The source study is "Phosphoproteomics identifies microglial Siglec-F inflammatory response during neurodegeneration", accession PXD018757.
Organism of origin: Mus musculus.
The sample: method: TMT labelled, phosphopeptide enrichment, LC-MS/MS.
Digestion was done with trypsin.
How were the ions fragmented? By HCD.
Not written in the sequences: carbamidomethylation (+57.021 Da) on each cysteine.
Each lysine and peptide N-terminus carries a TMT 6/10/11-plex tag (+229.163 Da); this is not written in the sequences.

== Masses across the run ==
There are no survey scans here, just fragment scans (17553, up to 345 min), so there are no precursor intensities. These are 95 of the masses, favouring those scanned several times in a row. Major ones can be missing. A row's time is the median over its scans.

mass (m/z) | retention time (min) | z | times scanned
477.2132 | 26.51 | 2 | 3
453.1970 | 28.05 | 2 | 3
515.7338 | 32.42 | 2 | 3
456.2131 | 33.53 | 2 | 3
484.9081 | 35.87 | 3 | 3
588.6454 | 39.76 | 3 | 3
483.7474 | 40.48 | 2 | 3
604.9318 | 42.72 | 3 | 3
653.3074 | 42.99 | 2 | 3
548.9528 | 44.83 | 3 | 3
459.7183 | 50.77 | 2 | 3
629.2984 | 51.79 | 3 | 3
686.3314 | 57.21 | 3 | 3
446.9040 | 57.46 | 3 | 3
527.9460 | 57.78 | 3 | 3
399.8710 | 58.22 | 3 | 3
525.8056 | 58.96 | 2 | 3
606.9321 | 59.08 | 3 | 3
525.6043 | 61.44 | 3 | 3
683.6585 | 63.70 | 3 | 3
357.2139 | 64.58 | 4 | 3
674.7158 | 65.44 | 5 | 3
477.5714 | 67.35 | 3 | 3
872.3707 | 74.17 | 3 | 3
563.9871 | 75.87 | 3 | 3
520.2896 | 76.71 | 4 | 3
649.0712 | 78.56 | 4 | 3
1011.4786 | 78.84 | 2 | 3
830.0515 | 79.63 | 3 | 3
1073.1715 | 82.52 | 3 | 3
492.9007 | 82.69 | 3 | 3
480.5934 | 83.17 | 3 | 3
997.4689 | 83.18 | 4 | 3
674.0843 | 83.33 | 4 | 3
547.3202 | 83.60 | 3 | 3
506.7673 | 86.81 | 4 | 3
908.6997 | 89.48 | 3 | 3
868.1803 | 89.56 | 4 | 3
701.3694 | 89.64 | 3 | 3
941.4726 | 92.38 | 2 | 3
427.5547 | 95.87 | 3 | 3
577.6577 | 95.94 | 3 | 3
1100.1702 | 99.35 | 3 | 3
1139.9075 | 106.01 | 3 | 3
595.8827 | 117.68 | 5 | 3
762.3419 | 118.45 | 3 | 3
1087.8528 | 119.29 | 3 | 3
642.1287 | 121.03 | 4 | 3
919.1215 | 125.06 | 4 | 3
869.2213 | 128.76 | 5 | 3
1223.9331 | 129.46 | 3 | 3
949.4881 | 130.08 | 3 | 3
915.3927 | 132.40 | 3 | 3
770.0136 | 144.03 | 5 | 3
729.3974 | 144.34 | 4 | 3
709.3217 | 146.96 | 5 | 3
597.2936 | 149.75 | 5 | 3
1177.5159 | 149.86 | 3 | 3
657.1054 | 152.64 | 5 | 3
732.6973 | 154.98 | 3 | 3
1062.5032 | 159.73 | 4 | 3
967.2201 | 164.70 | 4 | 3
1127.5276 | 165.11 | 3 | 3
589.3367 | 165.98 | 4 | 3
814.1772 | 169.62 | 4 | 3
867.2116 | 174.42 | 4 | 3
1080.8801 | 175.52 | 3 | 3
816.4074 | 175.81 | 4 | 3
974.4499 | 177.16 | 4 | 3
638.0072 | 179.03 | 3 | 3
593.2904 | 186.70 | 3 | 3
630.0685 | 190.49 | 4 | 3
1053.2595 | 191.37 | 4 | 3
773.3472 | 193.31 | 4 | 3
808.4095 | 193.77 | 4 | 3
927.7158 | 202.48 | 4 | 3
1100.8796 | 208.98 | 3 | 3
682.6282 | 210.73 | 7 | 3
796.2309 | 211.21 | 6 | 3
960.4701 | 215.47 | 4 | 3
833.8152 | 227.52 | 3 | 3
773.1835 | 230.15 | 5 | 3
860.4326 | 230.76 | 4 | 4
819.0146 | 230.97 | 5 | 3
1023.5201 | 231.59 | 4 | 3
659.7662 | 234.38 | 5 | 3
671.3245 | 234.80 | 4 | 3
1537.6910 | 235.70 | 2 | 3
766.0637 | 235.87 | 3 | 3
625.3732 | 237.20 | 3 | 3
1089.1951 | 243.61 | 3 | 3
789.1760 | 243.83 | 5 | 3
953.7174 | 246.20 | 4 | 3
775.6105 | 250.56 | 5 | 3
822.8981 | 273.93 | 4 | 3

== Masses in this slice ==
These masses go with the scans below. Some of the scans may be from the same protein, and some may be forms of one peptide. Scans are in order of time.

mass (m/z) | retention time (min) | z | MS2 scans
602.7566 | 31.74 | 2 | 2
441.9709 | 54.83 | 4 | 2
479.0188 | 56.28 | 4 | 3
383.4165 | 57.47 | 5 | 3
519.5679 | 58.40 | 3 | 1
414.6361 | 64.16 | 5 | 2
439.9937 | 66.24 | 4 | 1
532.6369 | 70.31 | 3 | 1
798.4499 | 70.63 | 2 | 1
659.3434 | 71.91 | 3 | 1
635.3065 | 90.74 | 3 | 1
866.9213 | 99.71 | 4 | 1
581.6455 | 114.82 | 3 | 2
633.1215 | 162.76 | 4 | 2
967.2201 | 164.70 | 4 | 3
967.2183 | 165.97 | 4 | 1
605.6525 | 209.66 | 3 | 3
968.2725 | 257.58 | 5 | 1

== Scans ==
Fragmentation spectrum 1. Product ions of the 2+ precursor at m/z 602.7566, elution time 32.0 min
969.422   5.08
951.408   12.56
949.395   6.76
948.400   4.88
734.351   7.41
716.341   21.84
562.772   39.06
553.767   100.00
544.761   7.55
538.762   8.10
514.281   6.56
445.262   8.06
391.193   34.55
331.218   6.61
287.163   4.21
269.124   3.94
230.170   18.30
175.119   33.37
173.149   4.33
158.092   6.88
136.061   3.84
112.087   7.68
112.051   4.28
Rank 1: TNS[Phospho]SDSER
ID confidence: 80%
Runners-up: TNSS[Phospho]DSER, 20%
These differ only in where the modification sits.
From: Phosphofurin acidic cluster sorting protein 1 (Pacs1, Q8K212)
Peak labels for the first candidate: 175.12 y1, 391.19 y3, 331.22 b1, 445.26 b2, 158.09 y1-NH3, 514.28 b3-H3PO4, 716.34 b5-H3PO4, 553.77 precursor-H3PO4++, 112.09 R-NH3 immonium, 230.17 cleaved tag

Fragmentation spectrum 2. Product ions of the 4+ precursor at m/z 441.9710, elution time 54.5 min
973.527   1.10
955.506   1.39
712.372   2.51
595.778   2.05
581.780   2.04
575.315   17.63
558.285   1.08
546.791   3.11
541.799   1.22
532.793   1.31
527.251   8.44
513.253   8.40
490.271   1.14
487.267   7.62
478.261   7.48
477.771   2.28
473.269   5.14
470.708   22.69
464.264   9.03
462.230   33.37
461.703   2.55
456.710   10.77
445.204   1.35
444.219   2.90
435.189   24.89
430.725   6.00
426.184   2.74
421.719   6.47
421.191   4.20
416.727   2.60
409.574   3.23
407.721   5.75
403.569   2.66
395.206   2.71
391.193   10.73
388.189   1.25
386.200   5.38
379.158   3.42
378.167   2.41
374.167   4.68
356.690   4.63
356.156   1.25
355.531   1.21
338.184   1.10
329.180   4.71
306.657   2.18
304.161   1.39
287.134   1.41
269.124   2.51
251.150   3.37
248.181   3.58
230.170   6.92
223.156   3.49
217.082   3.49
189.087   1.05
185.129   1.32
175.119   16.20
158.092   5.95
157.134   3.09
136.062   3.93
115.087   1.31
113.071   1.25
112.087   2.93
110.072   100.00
Rank 1: S[Phospho]RSDNALHLASER
ID confidence: 65%
Runners-up: SRS[Phospho]DNALHLASER, 35%
These differ only in where the modification sits.
From: Prickle-like protein 2 (Prickle2, Q80Y24)
Peak labels for the first candidate: 175.12 y1, 304.16 y2, 391.19 y3, 462.23 y4, 575.32 y5, 712.37 y6, 356.69 y6++, 378.17 b4++, 435.19 b5++, 470.71 b6++, 527.25 b7++, 595.78 b8++, 158.09 y1-NH3, 287.13 y2-NH3, 374.17 y3-NH3, 444.22 y4-H2O, 445.20 y4-NH3, 558.29 y5-NH3, 329.18 b4-H3PO4++, 386.20 b5-H3PO4++, 426.18 b5-H2O++, 421.72 b6-H3PO4++, 461.70 b6-H2O++, 955.51 b7-H3PO4, 478.26 b7-H3PO4++, 546.79 b8-H3PO4++, 157.13 internal AL-CO, 185.13 internal AL, 189.09 internal SE-CO, 217.08 internal SE, 223.16 internal LH-CO, 251.15 internal LH, 110.07 H immonium, 112.09 R-NH3 immonium, 230.17 cleaved tag

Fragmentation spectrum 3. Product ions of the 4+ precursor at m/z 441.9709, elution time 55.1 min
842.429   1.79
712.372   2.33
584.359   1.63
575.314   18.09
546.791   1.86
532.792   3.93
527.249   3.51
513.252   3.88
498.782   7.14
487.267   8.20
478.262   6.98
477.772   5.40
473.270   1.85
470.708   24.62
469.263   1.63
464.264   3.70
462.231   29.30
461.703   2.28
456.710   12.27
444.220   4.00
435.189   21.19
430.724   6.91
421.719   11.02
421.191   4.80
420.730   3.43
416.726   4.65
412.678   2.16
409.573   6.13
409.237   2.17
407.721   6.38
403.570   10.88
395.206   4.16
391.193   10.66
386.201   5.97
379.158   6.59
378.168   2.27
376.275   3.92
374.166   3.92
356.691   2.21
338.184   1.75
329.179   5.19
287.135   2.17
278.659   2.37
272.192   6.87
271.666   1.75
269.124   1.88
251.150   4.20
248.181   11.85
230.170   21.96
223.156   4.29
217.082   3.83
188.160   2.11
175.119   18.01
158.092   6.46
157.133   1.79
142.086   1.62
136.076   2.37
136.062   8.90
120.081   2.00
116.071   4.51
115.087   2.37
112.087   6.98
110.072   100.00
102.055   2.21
Rank 1: S[Phospho]RSDNALHLASER
ID confidence: 55%
Runners-up: SRS[Phospho]DNALHLASER, 45%
These differ only in where the modification sits.
From: Prickle-like protein 2 (Prickle2, Q80Y24)
Peak labels for the first candidate: 175.12 y1, 391.19 y3, 462.23 y4, 575.31 y5, 712.37 y6, 356.69 y6++, 378.17 b4++, 435.19 b5++, 470.71 b6++, 527.25 b7++, 158.09 y1-NH3, 287.14 y2-NH3, 374.17 y3-NH3, 444.22 y4-H2O, 271.67 b3-H3PO4++, 329.18 b4-H3PO4++, 386.20 b5-H3PO4++, 842.43 b6-H3PO4, 421.72 b6-H3PO4++, 461.70 b6-H2O++, 478.26 b7-H3PO4++, 546.79 b8-H3PO4++, 217.08 internal SE, 223.16 internal LH-CO, 251.15 internal LH, 102.06 E immonium, 110.07 H immonium, 112.09 R-NH3 immonium, 230.17 cleaved tag

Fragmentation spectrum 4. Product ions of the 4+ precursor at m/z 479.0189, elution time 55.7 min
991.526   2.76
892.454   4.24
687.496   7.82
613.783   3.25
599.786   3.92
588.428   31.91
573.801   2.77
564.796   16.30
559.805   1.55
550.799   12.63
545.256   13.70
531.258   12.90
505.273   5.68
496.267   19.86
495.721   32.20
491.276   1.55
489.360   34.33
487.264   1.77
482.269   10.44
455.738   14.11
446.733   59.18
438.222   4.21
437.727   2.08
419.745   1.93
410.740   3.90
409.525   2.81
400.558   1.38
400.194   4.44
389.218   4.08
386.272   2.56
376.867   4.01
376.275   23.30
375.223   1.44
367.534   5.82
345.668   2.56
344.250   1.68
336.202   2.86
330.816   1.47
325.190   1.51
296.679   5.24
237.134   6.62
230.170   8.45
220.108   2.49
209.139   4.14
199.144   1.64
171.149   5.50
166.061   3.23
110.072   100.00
Rank 1: RHS[Phospho]GQDVHVVLK
ID confidence: 99%
From: NSFL1 cofactor p47 (Nsfl1c, Q9CZ44)
Peak labels: 376.28 y1, 489.36 y2, 588.43 y3, 687.50 y4, 344.25 y4++, 386.27 b1, 345.67 b3++, 495.72 b6++, 330.82 b6+++, 545.26 b7++, 613.78 b8++, 409.53 b8+++, 296.68 b3-H3PO4++, 325.19 b4-H3PO4++, 389.22 b5-H3PO4++, 892.45 b6-H3PO4, 446.73 b6-H3PO4++, 991.53 b7-H3PO4, 496.27 b7-H3PO4++, 564.80 b8-H3PO4++, 171.15 internal VV-CO, 199.14 internal VV, 209.14 internal VH-CO, 237.13 internal VH, 336.20 internal VHV, 110.07 H immonium, 230.17 cleaved tag

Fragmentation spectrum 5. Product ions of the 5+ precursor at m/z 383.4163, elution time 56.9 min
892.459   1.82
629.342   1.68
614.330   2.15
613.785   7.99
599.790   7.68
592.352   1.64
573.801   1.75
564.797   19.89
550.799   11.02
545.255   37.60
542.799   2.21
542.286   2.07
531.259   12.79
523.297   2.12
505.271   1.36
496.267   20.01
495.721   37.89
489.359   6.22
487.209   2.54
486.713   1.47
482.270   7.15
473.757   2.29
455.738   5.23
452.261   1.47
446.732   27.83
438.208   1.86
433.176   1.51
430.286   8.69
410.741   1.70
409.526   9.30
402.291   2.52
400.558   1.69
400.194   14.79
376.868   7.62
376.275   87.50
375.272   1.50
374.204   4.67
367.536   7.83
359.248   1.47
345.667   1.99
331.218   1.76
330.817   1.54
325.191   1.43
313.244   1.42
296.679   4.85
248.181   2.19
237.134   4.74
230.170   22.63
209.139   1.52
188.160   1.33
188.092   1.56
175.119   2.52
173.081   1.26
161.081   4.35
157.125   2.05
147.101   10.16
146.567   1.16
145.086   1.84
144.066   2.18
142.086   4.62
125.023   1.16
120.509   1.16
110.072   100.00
The same neutral mass as scan 4, in a different charge state. The peaks in common include that scan's b3++, b6++, b6+++, b7++, b8++, b8+++, y1 and y2.
Rank 1: RHS[Phospho]GQDVHVVLK
ID confidence: 99%
From: NSFL1 cofactor p47 (Nsfl1c, Q9CZ44)
Peak labels: 376.28 y1, 489.36 y2, 345.67 b3++, 438.21 b5++, 495.72 b6++, 330.82 b6+++, 545.26 b7++, 613.79 b8++, 409.53 b8+++, 359.25 y1-NH3, 592.35 b3-H3PO4, 296.68 b3-H3PO4++, 325.19 b4-H3PO4++, 892.46 b6-H3PO4, 446.73 b6-H3PO4++, 486.71 b6-H2O++, 487.21 b6-NH3++, 496.27 b7-H3PO4++, 564.80 b8-H3PO4++, 614.33 b9-H3PO4++, 209.14 internal VH-CO, 237.13 internal VH, 110.07 H immonium, 230.17 cleaved tag

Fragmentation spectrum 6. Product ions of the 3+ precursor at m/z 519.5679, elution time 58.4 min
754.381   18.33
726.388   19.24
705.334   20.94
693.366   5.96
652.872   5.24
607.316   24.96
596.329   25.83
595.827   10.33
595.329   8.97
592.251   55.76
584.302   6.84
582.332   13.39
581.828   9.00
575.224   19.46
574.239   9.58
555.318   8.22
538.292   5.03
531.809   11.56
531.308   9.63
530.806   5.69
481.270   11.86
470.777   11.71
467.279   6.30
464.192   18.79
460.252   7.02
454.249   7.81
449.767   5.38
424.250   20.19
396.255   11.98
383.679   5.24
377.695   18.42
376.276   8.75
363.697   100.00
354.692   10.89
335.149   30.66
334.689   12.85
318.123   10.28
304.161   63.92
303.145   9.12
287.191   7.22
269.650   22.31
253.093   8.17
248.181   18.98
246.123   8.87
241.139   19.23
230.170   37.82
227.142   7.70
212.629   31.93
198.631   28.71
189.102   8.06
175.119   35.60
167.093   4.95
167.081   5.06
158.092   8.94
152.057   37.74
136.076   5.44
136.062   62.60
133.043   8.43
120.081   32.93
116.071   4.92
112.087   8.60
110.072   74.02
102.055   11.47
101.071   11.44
Rank 1: GHGGS[Phospho]FIQECR
ID confidence: 99%
From: Prickle-like protein 2 (Prickle2, Q80Y24)
Peak labels: 175.12 y1, 335.15 y2, 464.19 y3, 592.25 y4, 705.33 y5, 287.19 b1, 424.25 b2, 212.63 b2++, 481.27 b3, 241.14 b3++, 538.29 b4, 269.65 b4++, 158.09 y1-NH3, 318.12 y2-NH3, 574.24 y4-H2O, 575.22 y4-NH3, 607.32 b5-H3PO4, 304.16 b5-H3PO4++, 754.38 b6-H3PO4, 377.70 b6-H3PO4++, 396.26 a2, 101.07 Q immonium, 102.06 E immonium, 110.07 H immonium, 112.09 R-NH3 immonium, 120.08 F immonium, 133.04 C(cam) immonium, 230.17 cleaved tag

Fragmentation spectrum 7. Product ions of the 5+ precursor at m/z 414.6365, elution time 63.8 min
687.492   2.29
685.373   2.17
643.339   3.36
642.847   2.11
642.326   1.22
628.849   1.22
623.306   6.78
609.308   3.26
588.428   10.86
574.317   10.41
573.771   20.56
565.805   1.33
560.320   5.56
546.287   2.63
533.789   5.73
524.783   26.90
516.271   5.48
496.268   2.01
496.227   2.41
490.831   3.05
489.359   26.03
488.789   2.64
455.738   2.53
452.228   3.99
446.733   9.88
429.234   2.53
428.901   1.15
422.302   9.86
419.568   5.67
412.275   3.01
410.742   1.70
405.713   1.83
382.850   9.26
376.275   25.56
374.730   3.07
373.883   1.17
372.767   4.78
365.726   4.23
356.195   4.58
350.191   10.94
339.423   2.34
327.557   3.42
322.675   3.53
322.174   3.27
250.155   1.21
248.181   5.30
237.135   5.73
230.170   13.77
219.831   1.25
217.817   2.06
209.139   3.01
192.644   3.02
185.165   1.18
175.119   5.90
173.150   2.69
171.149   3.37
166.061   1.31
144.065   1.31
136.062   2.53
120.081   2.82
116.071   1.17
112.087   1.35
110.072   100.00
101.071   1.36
Relative to scan 4, the neutral mass is about 156.10 Da heavier. The peaks in common include that scan's y1, y2, y3 and y4. Shifted by that mass, divided by the ion's charge: scan 4's b6++ to 573.77 (b7++ here), b6+++ to 382.85 (b7+++ here), b7++ to 623.31 (b8++ here).
Rank 1: RRHS[Phospho]GQDVHVVLK
ID confidence: 99%
From: NSFL1 cofactor p47 (Nsfl1c, Q9CZ44)
Peak labels: 376.28 y1, 489.36 y2, 588.43 y3, 687.49 y4, 452.23 b5++, 573.77 b7++, 382.85 b7+++, 623.31 b8++, 374.73 b4-H3PO4++, 524.78 b7-H3PO4++, 574.32 b8-H3PO4++, 642.85 b9-H3PO4++, 209.14 internal VH-CO, 237.14 internal VH, 101.07 Q immonium, 110.07 H immonium, 112.09 R-NH3 immonium, 230.17 cleaved tag

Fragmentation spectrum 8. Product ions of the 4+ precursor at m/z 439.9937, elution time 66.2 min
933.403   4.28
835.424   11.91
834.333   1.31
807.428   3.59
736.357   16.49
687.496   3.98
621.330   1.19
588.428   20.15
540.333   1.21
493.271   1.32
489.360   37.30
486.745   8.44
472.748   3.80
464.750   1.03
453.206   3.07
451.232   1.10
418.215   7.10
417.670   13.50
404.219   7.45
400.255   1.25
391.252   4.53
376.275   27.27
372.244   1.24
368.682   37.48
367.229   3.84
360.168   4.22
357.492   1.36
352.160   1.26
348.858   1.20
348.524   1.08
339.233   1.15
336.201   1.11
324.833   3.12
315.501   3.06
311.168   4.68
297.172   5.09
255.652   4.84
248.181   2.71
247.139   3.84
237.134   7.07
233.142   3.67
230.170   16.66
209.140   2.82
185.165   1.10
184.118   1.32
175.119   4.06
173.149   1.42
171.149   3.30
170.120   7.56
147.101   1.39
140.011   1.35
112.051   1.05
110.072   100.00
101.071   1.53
Relative to scan 5, the neutral mass is about 156.10 Da lighter. Recurring here: that scan's y1 and y2. Shifted by that mass, divided by the ion's charge: scan 5's b6++ to 417.67 (b5++ here), b8+++ to 357.49 (b7+++ here).
Rank 1: HS[Phospho]GQDVHVVLK
ID confidence: 99%
From: NSFL1 cofactor p47 (Nsfl1c, Q9CZ44)
Peak labels: 376.28 y1, 489.36 y2, 588.43 y3, 687.50 y4, 367.23 b1, 184.12 b1++, 834.33 b5, 417.67 b5++, 933.40 b6, 357.49 b7+++, 493.27 b3-H3PO4, 247.14 b3-H3PO4++, 621.33 b4-H3PO4, 311.17 b4-H3PO4++, 736.36 b5-H3PO4, 368.68 b5-H3PO4++, 835.42 b6-H3PO4, 418.22 b6-H3PO4++, 486.75 b7-H3PO4++, 339.23 a1, 209.14 internal VH-CO, 237.13 internal VH, 336.20 internal VHV, 352.16 internal DVH, 451.23 internal DVHV, 101.07 Q immonium, 110.07 H immonium, 230.17 cleaved tag

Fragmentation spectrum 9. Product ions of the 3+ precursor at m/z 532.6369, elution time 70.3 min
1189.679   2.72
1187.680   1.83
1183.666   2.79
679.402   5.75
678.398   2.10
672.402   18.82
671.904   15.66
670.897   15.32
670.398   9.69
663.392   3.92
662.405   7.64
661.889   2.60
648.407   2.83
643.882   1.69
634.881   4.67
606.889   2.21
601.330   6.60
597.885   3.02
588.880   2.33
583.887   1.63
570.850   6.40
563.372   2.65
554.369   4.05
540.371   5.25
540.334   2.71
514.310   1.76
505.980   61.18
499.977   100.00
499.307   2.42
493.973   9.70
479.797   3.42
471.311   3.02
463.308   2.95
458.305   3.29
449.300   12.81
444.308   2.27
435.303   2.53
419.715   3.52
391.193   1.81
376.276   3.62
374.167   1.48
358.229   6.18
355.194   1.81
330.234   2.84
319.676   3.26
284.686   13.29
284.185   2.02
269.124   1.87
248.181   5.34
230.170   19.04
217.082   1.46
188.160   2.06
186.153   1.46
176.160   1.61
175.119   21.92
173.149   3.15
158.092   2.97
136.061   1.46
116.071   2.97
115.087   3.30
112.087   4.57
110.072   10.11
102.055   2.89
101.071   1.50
Rank 1: QLS[Phospho]KPLSER
ID confidence: 99%
From: Phosphofurin acidic cluster sorting protein 1 (Pacs1, Q8K212)
Peak labels: 175.12 y1, 391.19 y3, 601.33 y5, 479.80 y6++, 358.23 b1, 471.31 b2, 158.09 y1-NH3, 374.17 y3-NH3, 514.31 y7-H3PO4++, 570.85 y8-H3PO4++, 540.33 b3-H3PO4, 449.30 b4-H3PO4++, 554.37 b6-H3PO4++, 597.89 b7-H3PO4++, 662.41 b8-H3PO4++, 330.23 a1, 499.98 precursor-H3PO4+++, 217.08 internal SE, 101.07 Q immonium, 102.06 E immonium, 112.09 R-NH3 immonium, 230.17 cleaved tag

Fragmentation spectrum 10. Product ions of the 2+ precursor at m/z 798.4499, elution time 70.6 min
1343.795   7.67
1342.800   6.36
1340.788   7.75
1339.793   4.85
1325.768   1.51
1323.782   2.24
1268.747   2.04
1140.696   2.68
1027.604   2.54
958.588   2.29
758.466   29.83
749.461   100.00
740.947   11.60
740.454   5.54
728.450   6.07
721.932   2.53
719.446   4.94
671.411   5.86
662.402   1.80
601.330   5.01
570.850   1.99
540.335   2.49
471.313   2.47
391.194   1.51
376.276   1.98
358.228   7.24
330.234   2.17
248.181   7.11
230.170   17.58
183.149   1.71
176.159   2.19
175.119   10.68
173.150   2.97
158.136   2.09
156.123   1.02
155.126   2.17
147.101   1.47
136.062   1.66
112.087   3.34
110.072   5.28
Same neutral mass as scan 9, at another charge and at about the same time. Recurring here: scan 9's b1, b2, y1, y3 and y5.
Rank 1: QLS[Phospho]KPLSER
ID confidence: 99%
From: Phosphofurin acidic cluster sorting protein 1 (Pacs1, Q8K212)
Peak labels: 175.12 y1, 391.19 y3, 601.33 y5, 958.59 y6, 358.23 b1, 471.31 b2, 1027.60 y7-H3PO4, 1140.70 y8-H3PO4, 570.85 y8-H3PO4++, 540.34 b3-H3PO4, 662.40 b8-H3PO4++, 330.23 a1, 749.46 precursor-H3PO4++, 112.09 R-NH3 immonium, 230.17 cleaved tag

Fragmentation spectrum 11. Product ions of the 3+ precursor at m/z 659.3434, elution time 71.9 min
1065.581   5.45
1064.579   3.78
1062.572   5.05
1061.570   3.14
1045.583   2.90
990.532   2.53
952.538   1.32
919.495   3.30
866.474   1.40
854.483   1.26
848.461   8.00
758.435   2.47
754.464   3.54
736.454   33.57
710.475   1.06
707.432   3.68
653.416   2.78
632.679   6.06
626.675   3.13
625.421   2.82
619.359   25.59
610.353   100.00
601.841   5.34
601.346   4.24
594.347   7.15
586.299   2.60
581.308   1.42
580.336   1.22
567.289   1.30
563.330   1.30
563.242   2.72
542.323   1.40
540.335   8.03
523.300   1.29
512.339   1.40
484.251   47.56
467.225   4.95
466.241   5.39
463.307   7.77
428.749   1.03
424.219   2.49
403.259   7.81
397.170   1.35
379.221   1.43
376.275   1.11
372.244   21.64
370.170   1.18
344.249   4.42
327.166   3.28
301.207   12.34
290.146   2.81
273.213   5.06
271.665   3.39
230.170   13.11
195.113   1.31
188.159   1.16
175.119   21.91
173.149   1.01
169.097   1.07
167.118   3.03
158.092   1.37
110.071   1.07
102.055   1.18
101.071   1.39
Rank 1: AAPSSGRAHAPPPPT[Phospho]PR
ID confidence: 65%
Runners-up: S[Phospho]RSPSTESQLMSK, 15%
More than one sequence is compatible with the scan.
From: Isoform 2 of DNA helicase MCM9 (Mcm9, Q2KHI9-2), if the peptide is right
Peak labels for the first candidate: 175.12 y1, 301.21 b1, 372.24 b2, 428.75 b7++, 1064.58 b9, 158.09 y1-NH3, 273.21 a1, 344.25 a2, 626.68 precursor-H3PO4+++, 110.07 H immonium, 230.17 cleaved tag

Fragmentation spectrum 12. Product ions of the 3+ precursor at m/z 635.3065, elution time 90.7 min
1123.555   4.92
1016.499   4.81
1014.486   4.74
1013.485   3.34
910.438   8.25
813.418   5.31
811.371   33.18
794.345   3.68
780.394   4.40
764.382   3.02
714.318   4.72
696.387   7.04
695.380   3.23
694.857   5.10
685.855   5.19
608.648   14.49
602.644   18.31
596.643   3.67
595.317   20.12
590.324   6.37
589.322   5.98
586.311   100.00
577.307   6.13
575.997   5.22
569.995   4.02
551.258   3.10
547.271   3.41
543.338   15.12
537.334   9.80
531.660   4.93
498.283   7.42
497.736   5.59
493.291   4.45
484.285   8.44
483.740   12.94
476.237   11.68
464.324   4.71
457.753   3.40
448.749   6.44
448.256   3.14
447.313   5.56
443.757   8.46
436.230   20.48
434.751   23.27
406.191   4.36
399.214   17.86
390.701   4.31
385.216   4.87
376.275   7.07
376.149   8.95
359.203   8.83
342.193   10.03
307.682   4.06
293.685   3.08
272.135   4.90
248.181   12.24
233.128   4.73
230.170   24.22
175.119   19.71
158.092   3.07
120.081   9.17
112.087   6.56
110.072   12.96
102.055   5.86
Rank 1: NRNS[Phospho]NVVPYDFNR
ID confidence: 99%
From: Receptor-type tyrosine-protein phosphatase C (Ptprc, P06800)
Peak labels: 175.12 y1, 436.23 y3, 551.26 y4, 714.32 y5, 811.37 y6, 406.19 y6++, 910.44 y7, 1123.56 y9, 307.68 b3++, 497.74 b6++, 547.27 b7++, 158.09 y1-NH3, 272.14 y2-NH3, 794.35 y6-NH3, 342.19 b4-H3PO4++, 399.21 b5-H3PO4++, 448.75 b6-H3PO4++, 498.28 b7-H3PO4++, 685.86 b10-H3PO4++, 602.64 precursor-H3PO4+++, 376.15 internal PYD, 112.09 R-NH3 immonium, 120.08 F immonium, 230.17 cleaved tag

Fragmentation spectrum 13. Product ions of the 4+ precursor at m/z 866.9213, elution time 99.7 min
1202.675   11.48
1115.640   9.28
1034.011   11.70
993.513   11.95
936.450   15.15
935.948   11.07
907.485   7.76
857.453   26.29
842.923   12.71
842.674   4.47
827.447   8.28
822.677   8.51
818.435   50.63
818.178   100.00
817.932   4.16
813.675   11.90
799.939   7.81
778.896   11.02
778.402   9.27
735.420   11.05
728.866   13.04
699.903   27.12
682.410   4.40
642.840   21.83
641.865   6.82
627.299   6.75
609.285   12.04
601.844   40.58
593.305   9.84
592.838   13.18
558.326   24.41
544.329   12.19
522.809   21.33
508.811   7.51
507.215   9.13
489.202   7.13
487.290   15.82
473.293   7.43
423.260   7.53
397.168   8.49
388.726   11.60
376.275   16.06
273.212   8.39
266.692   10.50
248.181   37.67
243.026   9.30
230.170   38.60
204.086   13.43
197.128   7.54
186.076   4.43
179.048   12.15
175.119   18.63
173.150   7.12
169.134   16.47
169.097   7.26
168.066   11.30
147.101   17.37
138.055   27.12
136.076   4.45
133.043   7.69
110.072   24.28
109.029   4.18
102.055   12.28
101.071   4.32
Rank 1: KEEQAASPVAEDVGDVGVS[Phospho]S[Phospho]DDEKR
ID confidence: 99%
From: Phosphatidate phosphatase LPIN2 (Lpin2, Q99PI5)
Peak labels: 175.12 y1, 266.69 y2++, 388.73 y4++, 423.26 b3++, 487.29 b4++, 522.81 b5++, 1115.64 b6, 558.33 b6++, 1202.68 b7, 601.84 b7++, 699.90 b9++, 735.42 b10++, 799.94 b11++, 857.45 b12++, 592.84 b7-H2O++, 101.07 Q immonium, 102.06 E immonium, 230.17 cleaved tag

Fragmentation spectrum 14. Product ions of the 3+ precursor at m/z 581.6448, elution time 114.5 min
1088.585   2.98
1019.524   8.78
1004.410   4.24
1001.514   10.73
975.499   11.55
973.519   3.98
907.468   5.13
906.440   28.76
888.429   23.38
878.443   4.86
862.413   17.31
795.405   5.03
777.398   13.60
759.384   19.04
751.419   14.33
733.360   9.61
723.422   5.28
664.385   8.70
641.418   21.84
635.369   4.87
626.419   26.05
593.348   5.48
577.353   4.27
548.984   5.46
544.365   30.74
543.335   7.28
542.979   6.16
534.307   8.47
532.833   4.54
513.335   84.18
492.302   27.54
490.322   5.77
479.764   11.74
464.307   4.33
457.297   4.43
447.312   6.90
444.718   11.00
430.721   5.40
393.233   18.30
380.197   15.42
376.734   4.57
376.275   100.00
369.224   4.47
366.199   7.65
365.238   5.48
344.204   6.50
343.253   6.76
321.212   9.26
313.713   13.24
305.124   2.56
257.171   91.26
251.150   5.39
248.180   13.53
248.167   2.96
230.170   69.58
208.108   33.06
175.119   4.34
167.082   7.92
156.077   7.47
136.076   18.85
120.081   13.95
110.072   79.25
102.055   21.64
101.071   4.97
Rank 1: YVTS[Phospho]DELLHK
ID confidence: 95%
From: Prickle-like protein 2 (Prickle2, Q80Y24)
Peak labels: 376.28 y1, 513.34 y2, 257.17 y2++, 626.42 y3, 313.71 y3++, 393.23 b1, 492.30 b2, 593.35 b3, 1004.41 b6, 777.40 b5-H3PO4, 906.44 b6-H3PO4, 1019.52 b7-H3PO4, 365.24 a1, 464.31 a2, 548.98 precursor-H3PO4+++, 251.15 internal LH, 102.06 E immonium, 110.07 H immonium, 136.08 Y immonium, 230.17 cleaved tag

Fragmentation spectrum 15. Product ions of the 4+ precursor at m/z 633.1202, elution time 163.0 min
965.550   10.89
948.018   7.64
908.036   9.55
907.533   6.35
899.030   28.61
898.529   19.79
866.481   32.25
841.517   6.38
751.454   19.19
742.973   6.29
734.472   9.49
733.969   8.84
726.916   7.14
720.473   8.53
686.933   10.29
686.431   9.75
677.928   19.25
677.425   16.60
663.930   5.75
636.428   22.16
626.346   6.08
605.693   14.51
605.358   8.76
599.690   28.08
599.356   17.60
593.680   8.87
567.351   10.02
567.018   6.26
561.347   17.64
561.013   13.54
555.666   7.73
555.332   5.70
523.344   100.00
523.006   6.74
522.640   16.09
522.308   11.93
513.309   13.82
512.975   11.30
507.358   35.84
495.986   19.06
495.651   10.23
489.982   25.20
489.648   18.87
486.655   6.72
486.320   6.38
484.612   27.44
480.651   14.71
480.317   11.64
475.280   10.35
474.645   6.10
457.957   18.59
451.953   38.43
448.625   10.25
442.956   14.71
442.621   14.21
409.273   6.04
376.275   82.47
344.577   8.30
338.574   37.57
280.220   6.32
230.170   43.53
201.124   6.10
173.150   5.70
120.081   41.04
Rank 1: KKS[Phospho]PNELVDDLFK
ID confidence: 99%
From: NSFL1 cofactor p47 (Nsfl1c, Q9CZ44)
Peak labels: 376.28 y1, 523.34 y2, 636.43 y3, 751.45 y4, 866.48 y5, 965.55 y6, 484.61 b6+++, 522.31 b7+++, 555.33 b8+++, 507.36 b3-H3PO4++, 677.43 b6-H3PO4++, 733.97 b7-H3PO4++, 898.53 b10-H3PO4++, 120.08 F immonium, 230.17 cleaved tag, 522.64 b7+++ 13C, 555.67 b8+++ 13C, 677.93 b6-H3PO4++ 13C, 734.47 b7-H3PO4++ 13C, 899.03 b10-H3PO4++ 13C

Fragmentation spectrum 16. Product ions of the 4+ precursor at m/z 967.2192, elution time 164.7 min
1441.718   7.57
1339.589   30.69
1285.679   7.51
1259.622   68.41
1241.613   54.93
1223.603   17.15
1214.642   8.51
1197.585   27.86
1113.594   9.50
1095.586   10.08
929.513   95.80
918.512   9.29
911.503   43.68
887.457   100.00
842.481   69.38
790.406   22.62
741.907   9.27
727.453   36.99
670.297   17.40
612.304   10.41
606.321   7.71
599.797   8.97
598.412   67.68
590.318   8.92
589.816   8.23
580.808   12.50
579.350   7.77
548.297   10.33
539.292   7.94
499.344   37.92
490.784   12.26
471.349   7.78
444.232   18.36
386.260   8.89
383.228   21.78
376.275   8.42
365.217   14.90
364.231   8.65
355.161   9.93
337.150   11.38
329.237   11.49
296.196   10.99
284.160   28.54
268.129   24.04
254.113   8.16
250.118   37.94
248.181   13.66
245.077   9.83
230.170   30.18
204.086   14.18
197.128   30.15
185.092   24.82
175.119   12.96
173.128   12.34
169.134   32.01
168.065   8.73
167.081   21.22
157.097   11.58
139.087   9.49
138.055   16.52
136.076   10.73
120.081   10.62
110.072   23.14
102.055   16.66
Rank 1: VGLVEDSPSTAGDGDDSPVVSLTVPSTS[Phospho]PPSSSGLSR
ID confidence: 60%
Runners-up: VGLVEDSPSTAGDGDDSPVVSLTVPS[Phospho]TSPPSSSGLSR, 15%; VGLVEDSPSTAGDGDDSPVVSLTVPST[Phospho]SPPSSSGLSR, 15%
These differ only in where the modification sits.
From: Phosphofurin acidic cluster sorting protein 1 (Pacs1, Q8K212)
Peak labels for the first candidate: 175.12 y1, 606.32 y6, 790.41 y8, 887.46 y9, 444.23 y9++, 1339.59 y13, 670.30 y13++, 329.24 b1, 386.26 b2, 499.34 b3, 598.41 b4, 727.45 b5, 842.48 b6, 929.51 b7, 1113.59 b9, 1214.64 b10, 1285.68 b11, 1241.61 y13-H3PO4, 1441.72 y15-H3PO4, 911.50 b7-H2O, 1095.59 b9-H2O, 471.35 a3, 157.10 internal SP-CO, 167.08 internal SP-H2O, 169.13 internal PV-CO, 185.09 internal SP, 197.13 internal PV, 245.08 internal ED, 284.16 internal SPV, 296.20 internal PVV, 383.23 internal SPVV, 102.06 E immonium, 230.17 cleaved tag

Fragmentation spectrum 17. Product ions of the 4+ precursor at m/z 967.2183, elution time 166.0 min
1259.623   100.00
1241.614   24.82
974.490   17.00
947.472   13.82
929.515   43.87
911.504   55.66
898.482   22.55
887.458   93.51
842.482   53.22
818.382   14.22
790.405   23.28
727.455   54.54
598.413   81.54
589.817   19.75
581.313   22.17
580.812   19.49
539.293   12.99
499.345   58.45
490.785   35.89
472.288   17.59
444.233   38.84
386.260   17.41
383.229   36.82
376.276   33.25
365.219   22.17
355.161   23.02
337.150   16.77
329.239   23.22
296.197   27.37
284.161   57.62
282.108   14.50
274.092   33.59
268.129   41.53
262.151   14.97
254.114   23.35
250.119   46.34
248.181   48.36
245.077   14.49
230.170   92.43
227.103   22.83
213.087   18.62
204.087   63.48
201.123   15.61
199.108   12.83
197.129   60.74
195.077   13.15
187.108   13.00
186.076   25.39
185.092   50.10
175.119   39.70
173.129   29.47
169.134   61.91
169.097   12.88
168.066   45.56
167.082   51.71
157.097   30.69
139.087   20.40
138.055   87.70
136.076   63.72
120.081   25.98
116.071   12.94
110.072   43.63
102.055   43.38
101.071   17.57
Rank 1: VGLVEDSPSTAGDGDDS[Phospho]PVVSLTVPSTSPPSSSGLSR
ID confidence: 40%
Runners-up: VGLVEDSPS[Phospho]TAGDGDDSPVVSLTVPSTSPPSSSGLSR, 20%; VGLVEDSPST[Phospho]AGDGDDSPVVSLTVPSTSPPSSSGLSR, 10%; VGLVEDSPSTAGDGDDSPVVS[Phospho]LTVPSTSPPSSSGLSR, 10%
These differ only in where the modification sits.
From: Phosphofurin acidic cluster sorting protein 1 (Pacs1, Q8K212), if the peptide is right
Peak labels for the first candidate: 175.12 y1, 262.15 y2, 790.41 y8, 887.46 y9, 444.23 y9++, 974.49 y10, 1259.62 y13, 329.24 b1, 386.26 b2, 499.35 b3, 598.41 b4, 727.46 b5, 842.48 b6, 929.52 b7, 1241.61 y13-H2O, 911.50 b7-H2O, 284.16 internal VPS, 296.20 internal PVV, 383.23 internal PVVS, 102.06 E immonium, 230.17 cleaved tag

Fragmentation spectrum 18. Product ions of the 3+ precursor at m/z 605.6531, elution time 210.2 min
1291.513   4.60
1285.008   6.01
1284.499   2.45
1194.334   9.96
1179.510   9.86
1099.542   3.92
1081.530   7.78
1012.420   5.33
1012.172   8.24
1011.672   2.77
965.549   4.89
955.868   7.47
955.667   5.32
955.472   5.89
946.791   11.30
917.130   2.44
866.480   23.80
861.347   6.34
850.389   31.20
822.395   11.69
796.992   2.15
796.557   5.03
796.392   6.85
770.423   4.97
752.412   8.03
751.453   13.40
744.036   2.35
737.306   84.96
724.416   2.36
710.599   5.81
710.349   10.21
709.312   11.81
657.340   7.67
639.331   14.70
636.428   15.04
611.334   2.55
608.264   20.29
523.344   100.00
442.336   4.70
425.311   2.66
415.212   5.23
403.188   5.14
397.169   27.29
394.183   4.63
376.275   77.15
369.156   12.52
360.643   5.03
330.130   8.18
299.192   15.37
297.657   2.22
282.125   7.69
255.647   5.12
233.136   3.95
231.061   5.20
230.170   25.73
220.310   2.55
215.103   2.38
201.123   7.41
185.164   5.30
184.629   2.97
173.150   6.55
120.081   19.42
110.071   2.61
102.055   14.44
Against scan 15, the neutral mass is about 714.51 Da lighter. Shared peaks include that scan's y1, y2, y3, y4, y5 and y6.
Rank 1: S[Phospho]PNELVDDLFK
ID confidence: 99%
From: NSFL1 cofactor p47 (Nsfl1c, Q9CZ44)
Peak labels: 376.28 y1, 523.34 y2, 636.43 y3, 751.45 y4, 866.48 y5, 965.55 y6, 397.17 b1, 608.26 b3, 737.31 b4, 850.39 b5, 1179.51 b8, 639.33 b4-H3PO4, 752.41 b5-H3PO4, 1081.53 b8-H3PO4, 709.31 a4, 822.40 a5, 215.10 internal VD, 231.06 internal DD, 330.13 internal VDD, 102.06 E immonium, 120.08 F immonium, 230.17 cleaved tag

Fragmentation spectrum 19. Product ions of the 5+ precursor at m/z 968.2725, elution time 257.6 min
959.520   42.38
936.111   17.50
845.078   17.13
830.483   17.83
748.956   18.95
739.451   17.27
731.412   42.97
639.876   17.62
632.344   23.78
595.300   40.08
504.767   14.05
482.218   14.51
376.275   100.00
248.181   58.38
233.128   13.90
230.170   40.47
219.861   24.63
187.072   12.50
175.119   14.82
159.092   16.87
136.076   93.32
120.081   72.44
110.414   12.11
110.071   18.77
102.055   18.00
Rank 1: VSDTVVEPYNATLSIHQLVENTDETYCIDNEALYDICFR at M+1
ID confidence: 45%
From: Tubulin beta-3 chain (Tubb3, Q9ERD7), if the peptide is right
Peak labels: 175.12 y1, 482.22 y3, 595.30 y4, 632.34 b4, 731.41 b5, 830.48 b6, 959.52 b7, 102.06 E immonium, 110.07 H immonium, 120.08 F immonium, 136.08 Y immonium, 230.17 cleaved tag

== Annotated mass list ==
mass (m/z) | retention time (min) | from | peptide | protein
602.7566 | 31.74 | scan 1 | TNS[Phospho]SDSER (site uncertain) | Pacs1
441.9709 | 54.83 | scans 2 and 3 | S[Phospho]RSDNALHLASER (site uncertain) | Prickle2
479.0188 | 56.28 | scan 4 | RHS[Phospho]GQDVHVVLK | Nsfl1c
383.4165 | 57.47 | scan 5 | RHS[Phospho]GQDVHVVLK | Nsfl1c
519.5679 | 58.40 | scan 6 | GHGGS[Phospho]FIQECR | Prickle2
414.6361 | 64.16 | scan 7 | RRHS[Phospho]GQDVHVVLK | Nsfl1c
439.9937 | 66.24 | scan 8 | HS[Phospho]GQDVHVVLK | Nsfl1c
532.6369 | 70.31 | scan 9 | QLS[Phospho]KPLSER | Pacs1
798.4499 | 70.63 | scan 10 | QLS[Phospho]KPLSER | Pacs1
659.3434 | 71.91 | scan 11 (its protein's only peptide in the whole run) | AAPSSGRAHAPPPPT[Phospho]PR (uncertain) | Mcm9, if the peptide is right (rests on one peptide)
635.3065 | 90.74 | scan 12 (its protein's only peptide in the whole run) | NRNS[Phospho]NVVPYDFNR | Ptprc (rests on one peptide)
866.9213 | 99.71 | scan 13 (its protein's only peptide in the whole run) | KEEQAASPVAEDVGDVGVS[Phospho]S[Phospho]DDEKR | Lpin2 (rests on one peptide)
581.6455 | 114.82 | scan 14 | YVTS[Phospho]DELLHK | Prickle2
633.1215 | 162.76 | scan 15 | KKS[Phospho]PNELVDDLFK | Nsfl1c
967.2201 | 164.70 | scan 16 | VGLVEDSPSTAGDGDDSPVVSLTVPSTS[Phospho]PPSSSGLSR (site uncertain) | Pacs1
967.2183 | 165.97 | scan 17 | VGLVEDSPSTAGDGDDS[Phospho]PVVSLTVPSTSPPSSSGLSR (only a guess) | Pacs1, if the peptide is right
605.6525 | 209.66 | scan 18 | S[Phospho]PNELVDDLFK | Nsfl1c
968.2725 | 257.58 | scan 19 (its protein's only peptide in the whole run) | VSDTVVEPYNATLSIHQLVENTDETYCIDNEALYDICFR at M+1 (only a guess) | Tubb3, if the peptide is right (rests on one peptide)

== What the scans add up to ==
- Scans 1, 9, 10 and 16: 3 peptides of Phosphofurin acidic cluster sorting protein 1 (Pacs1, Q8K212). These scans cover residues 515-531 and 752-788 of its 961 residues. Scan 17 may belong here too.
- Scans 2, 3, 6 and 14: 3 peptides of Prickle-like protein 2 (Prickle2, Q80Y24). These scans cover residues 459-469, 694-706 and 804-813 of its 845 residues.
- Scans 4, 5, 7, 8, 15 and 18: 5 peptides of NSFL1 cofactor p47 (Nsfl1c, Q9CZ44). These scans cover residues 112-124 and 173-185 of its 370 residues.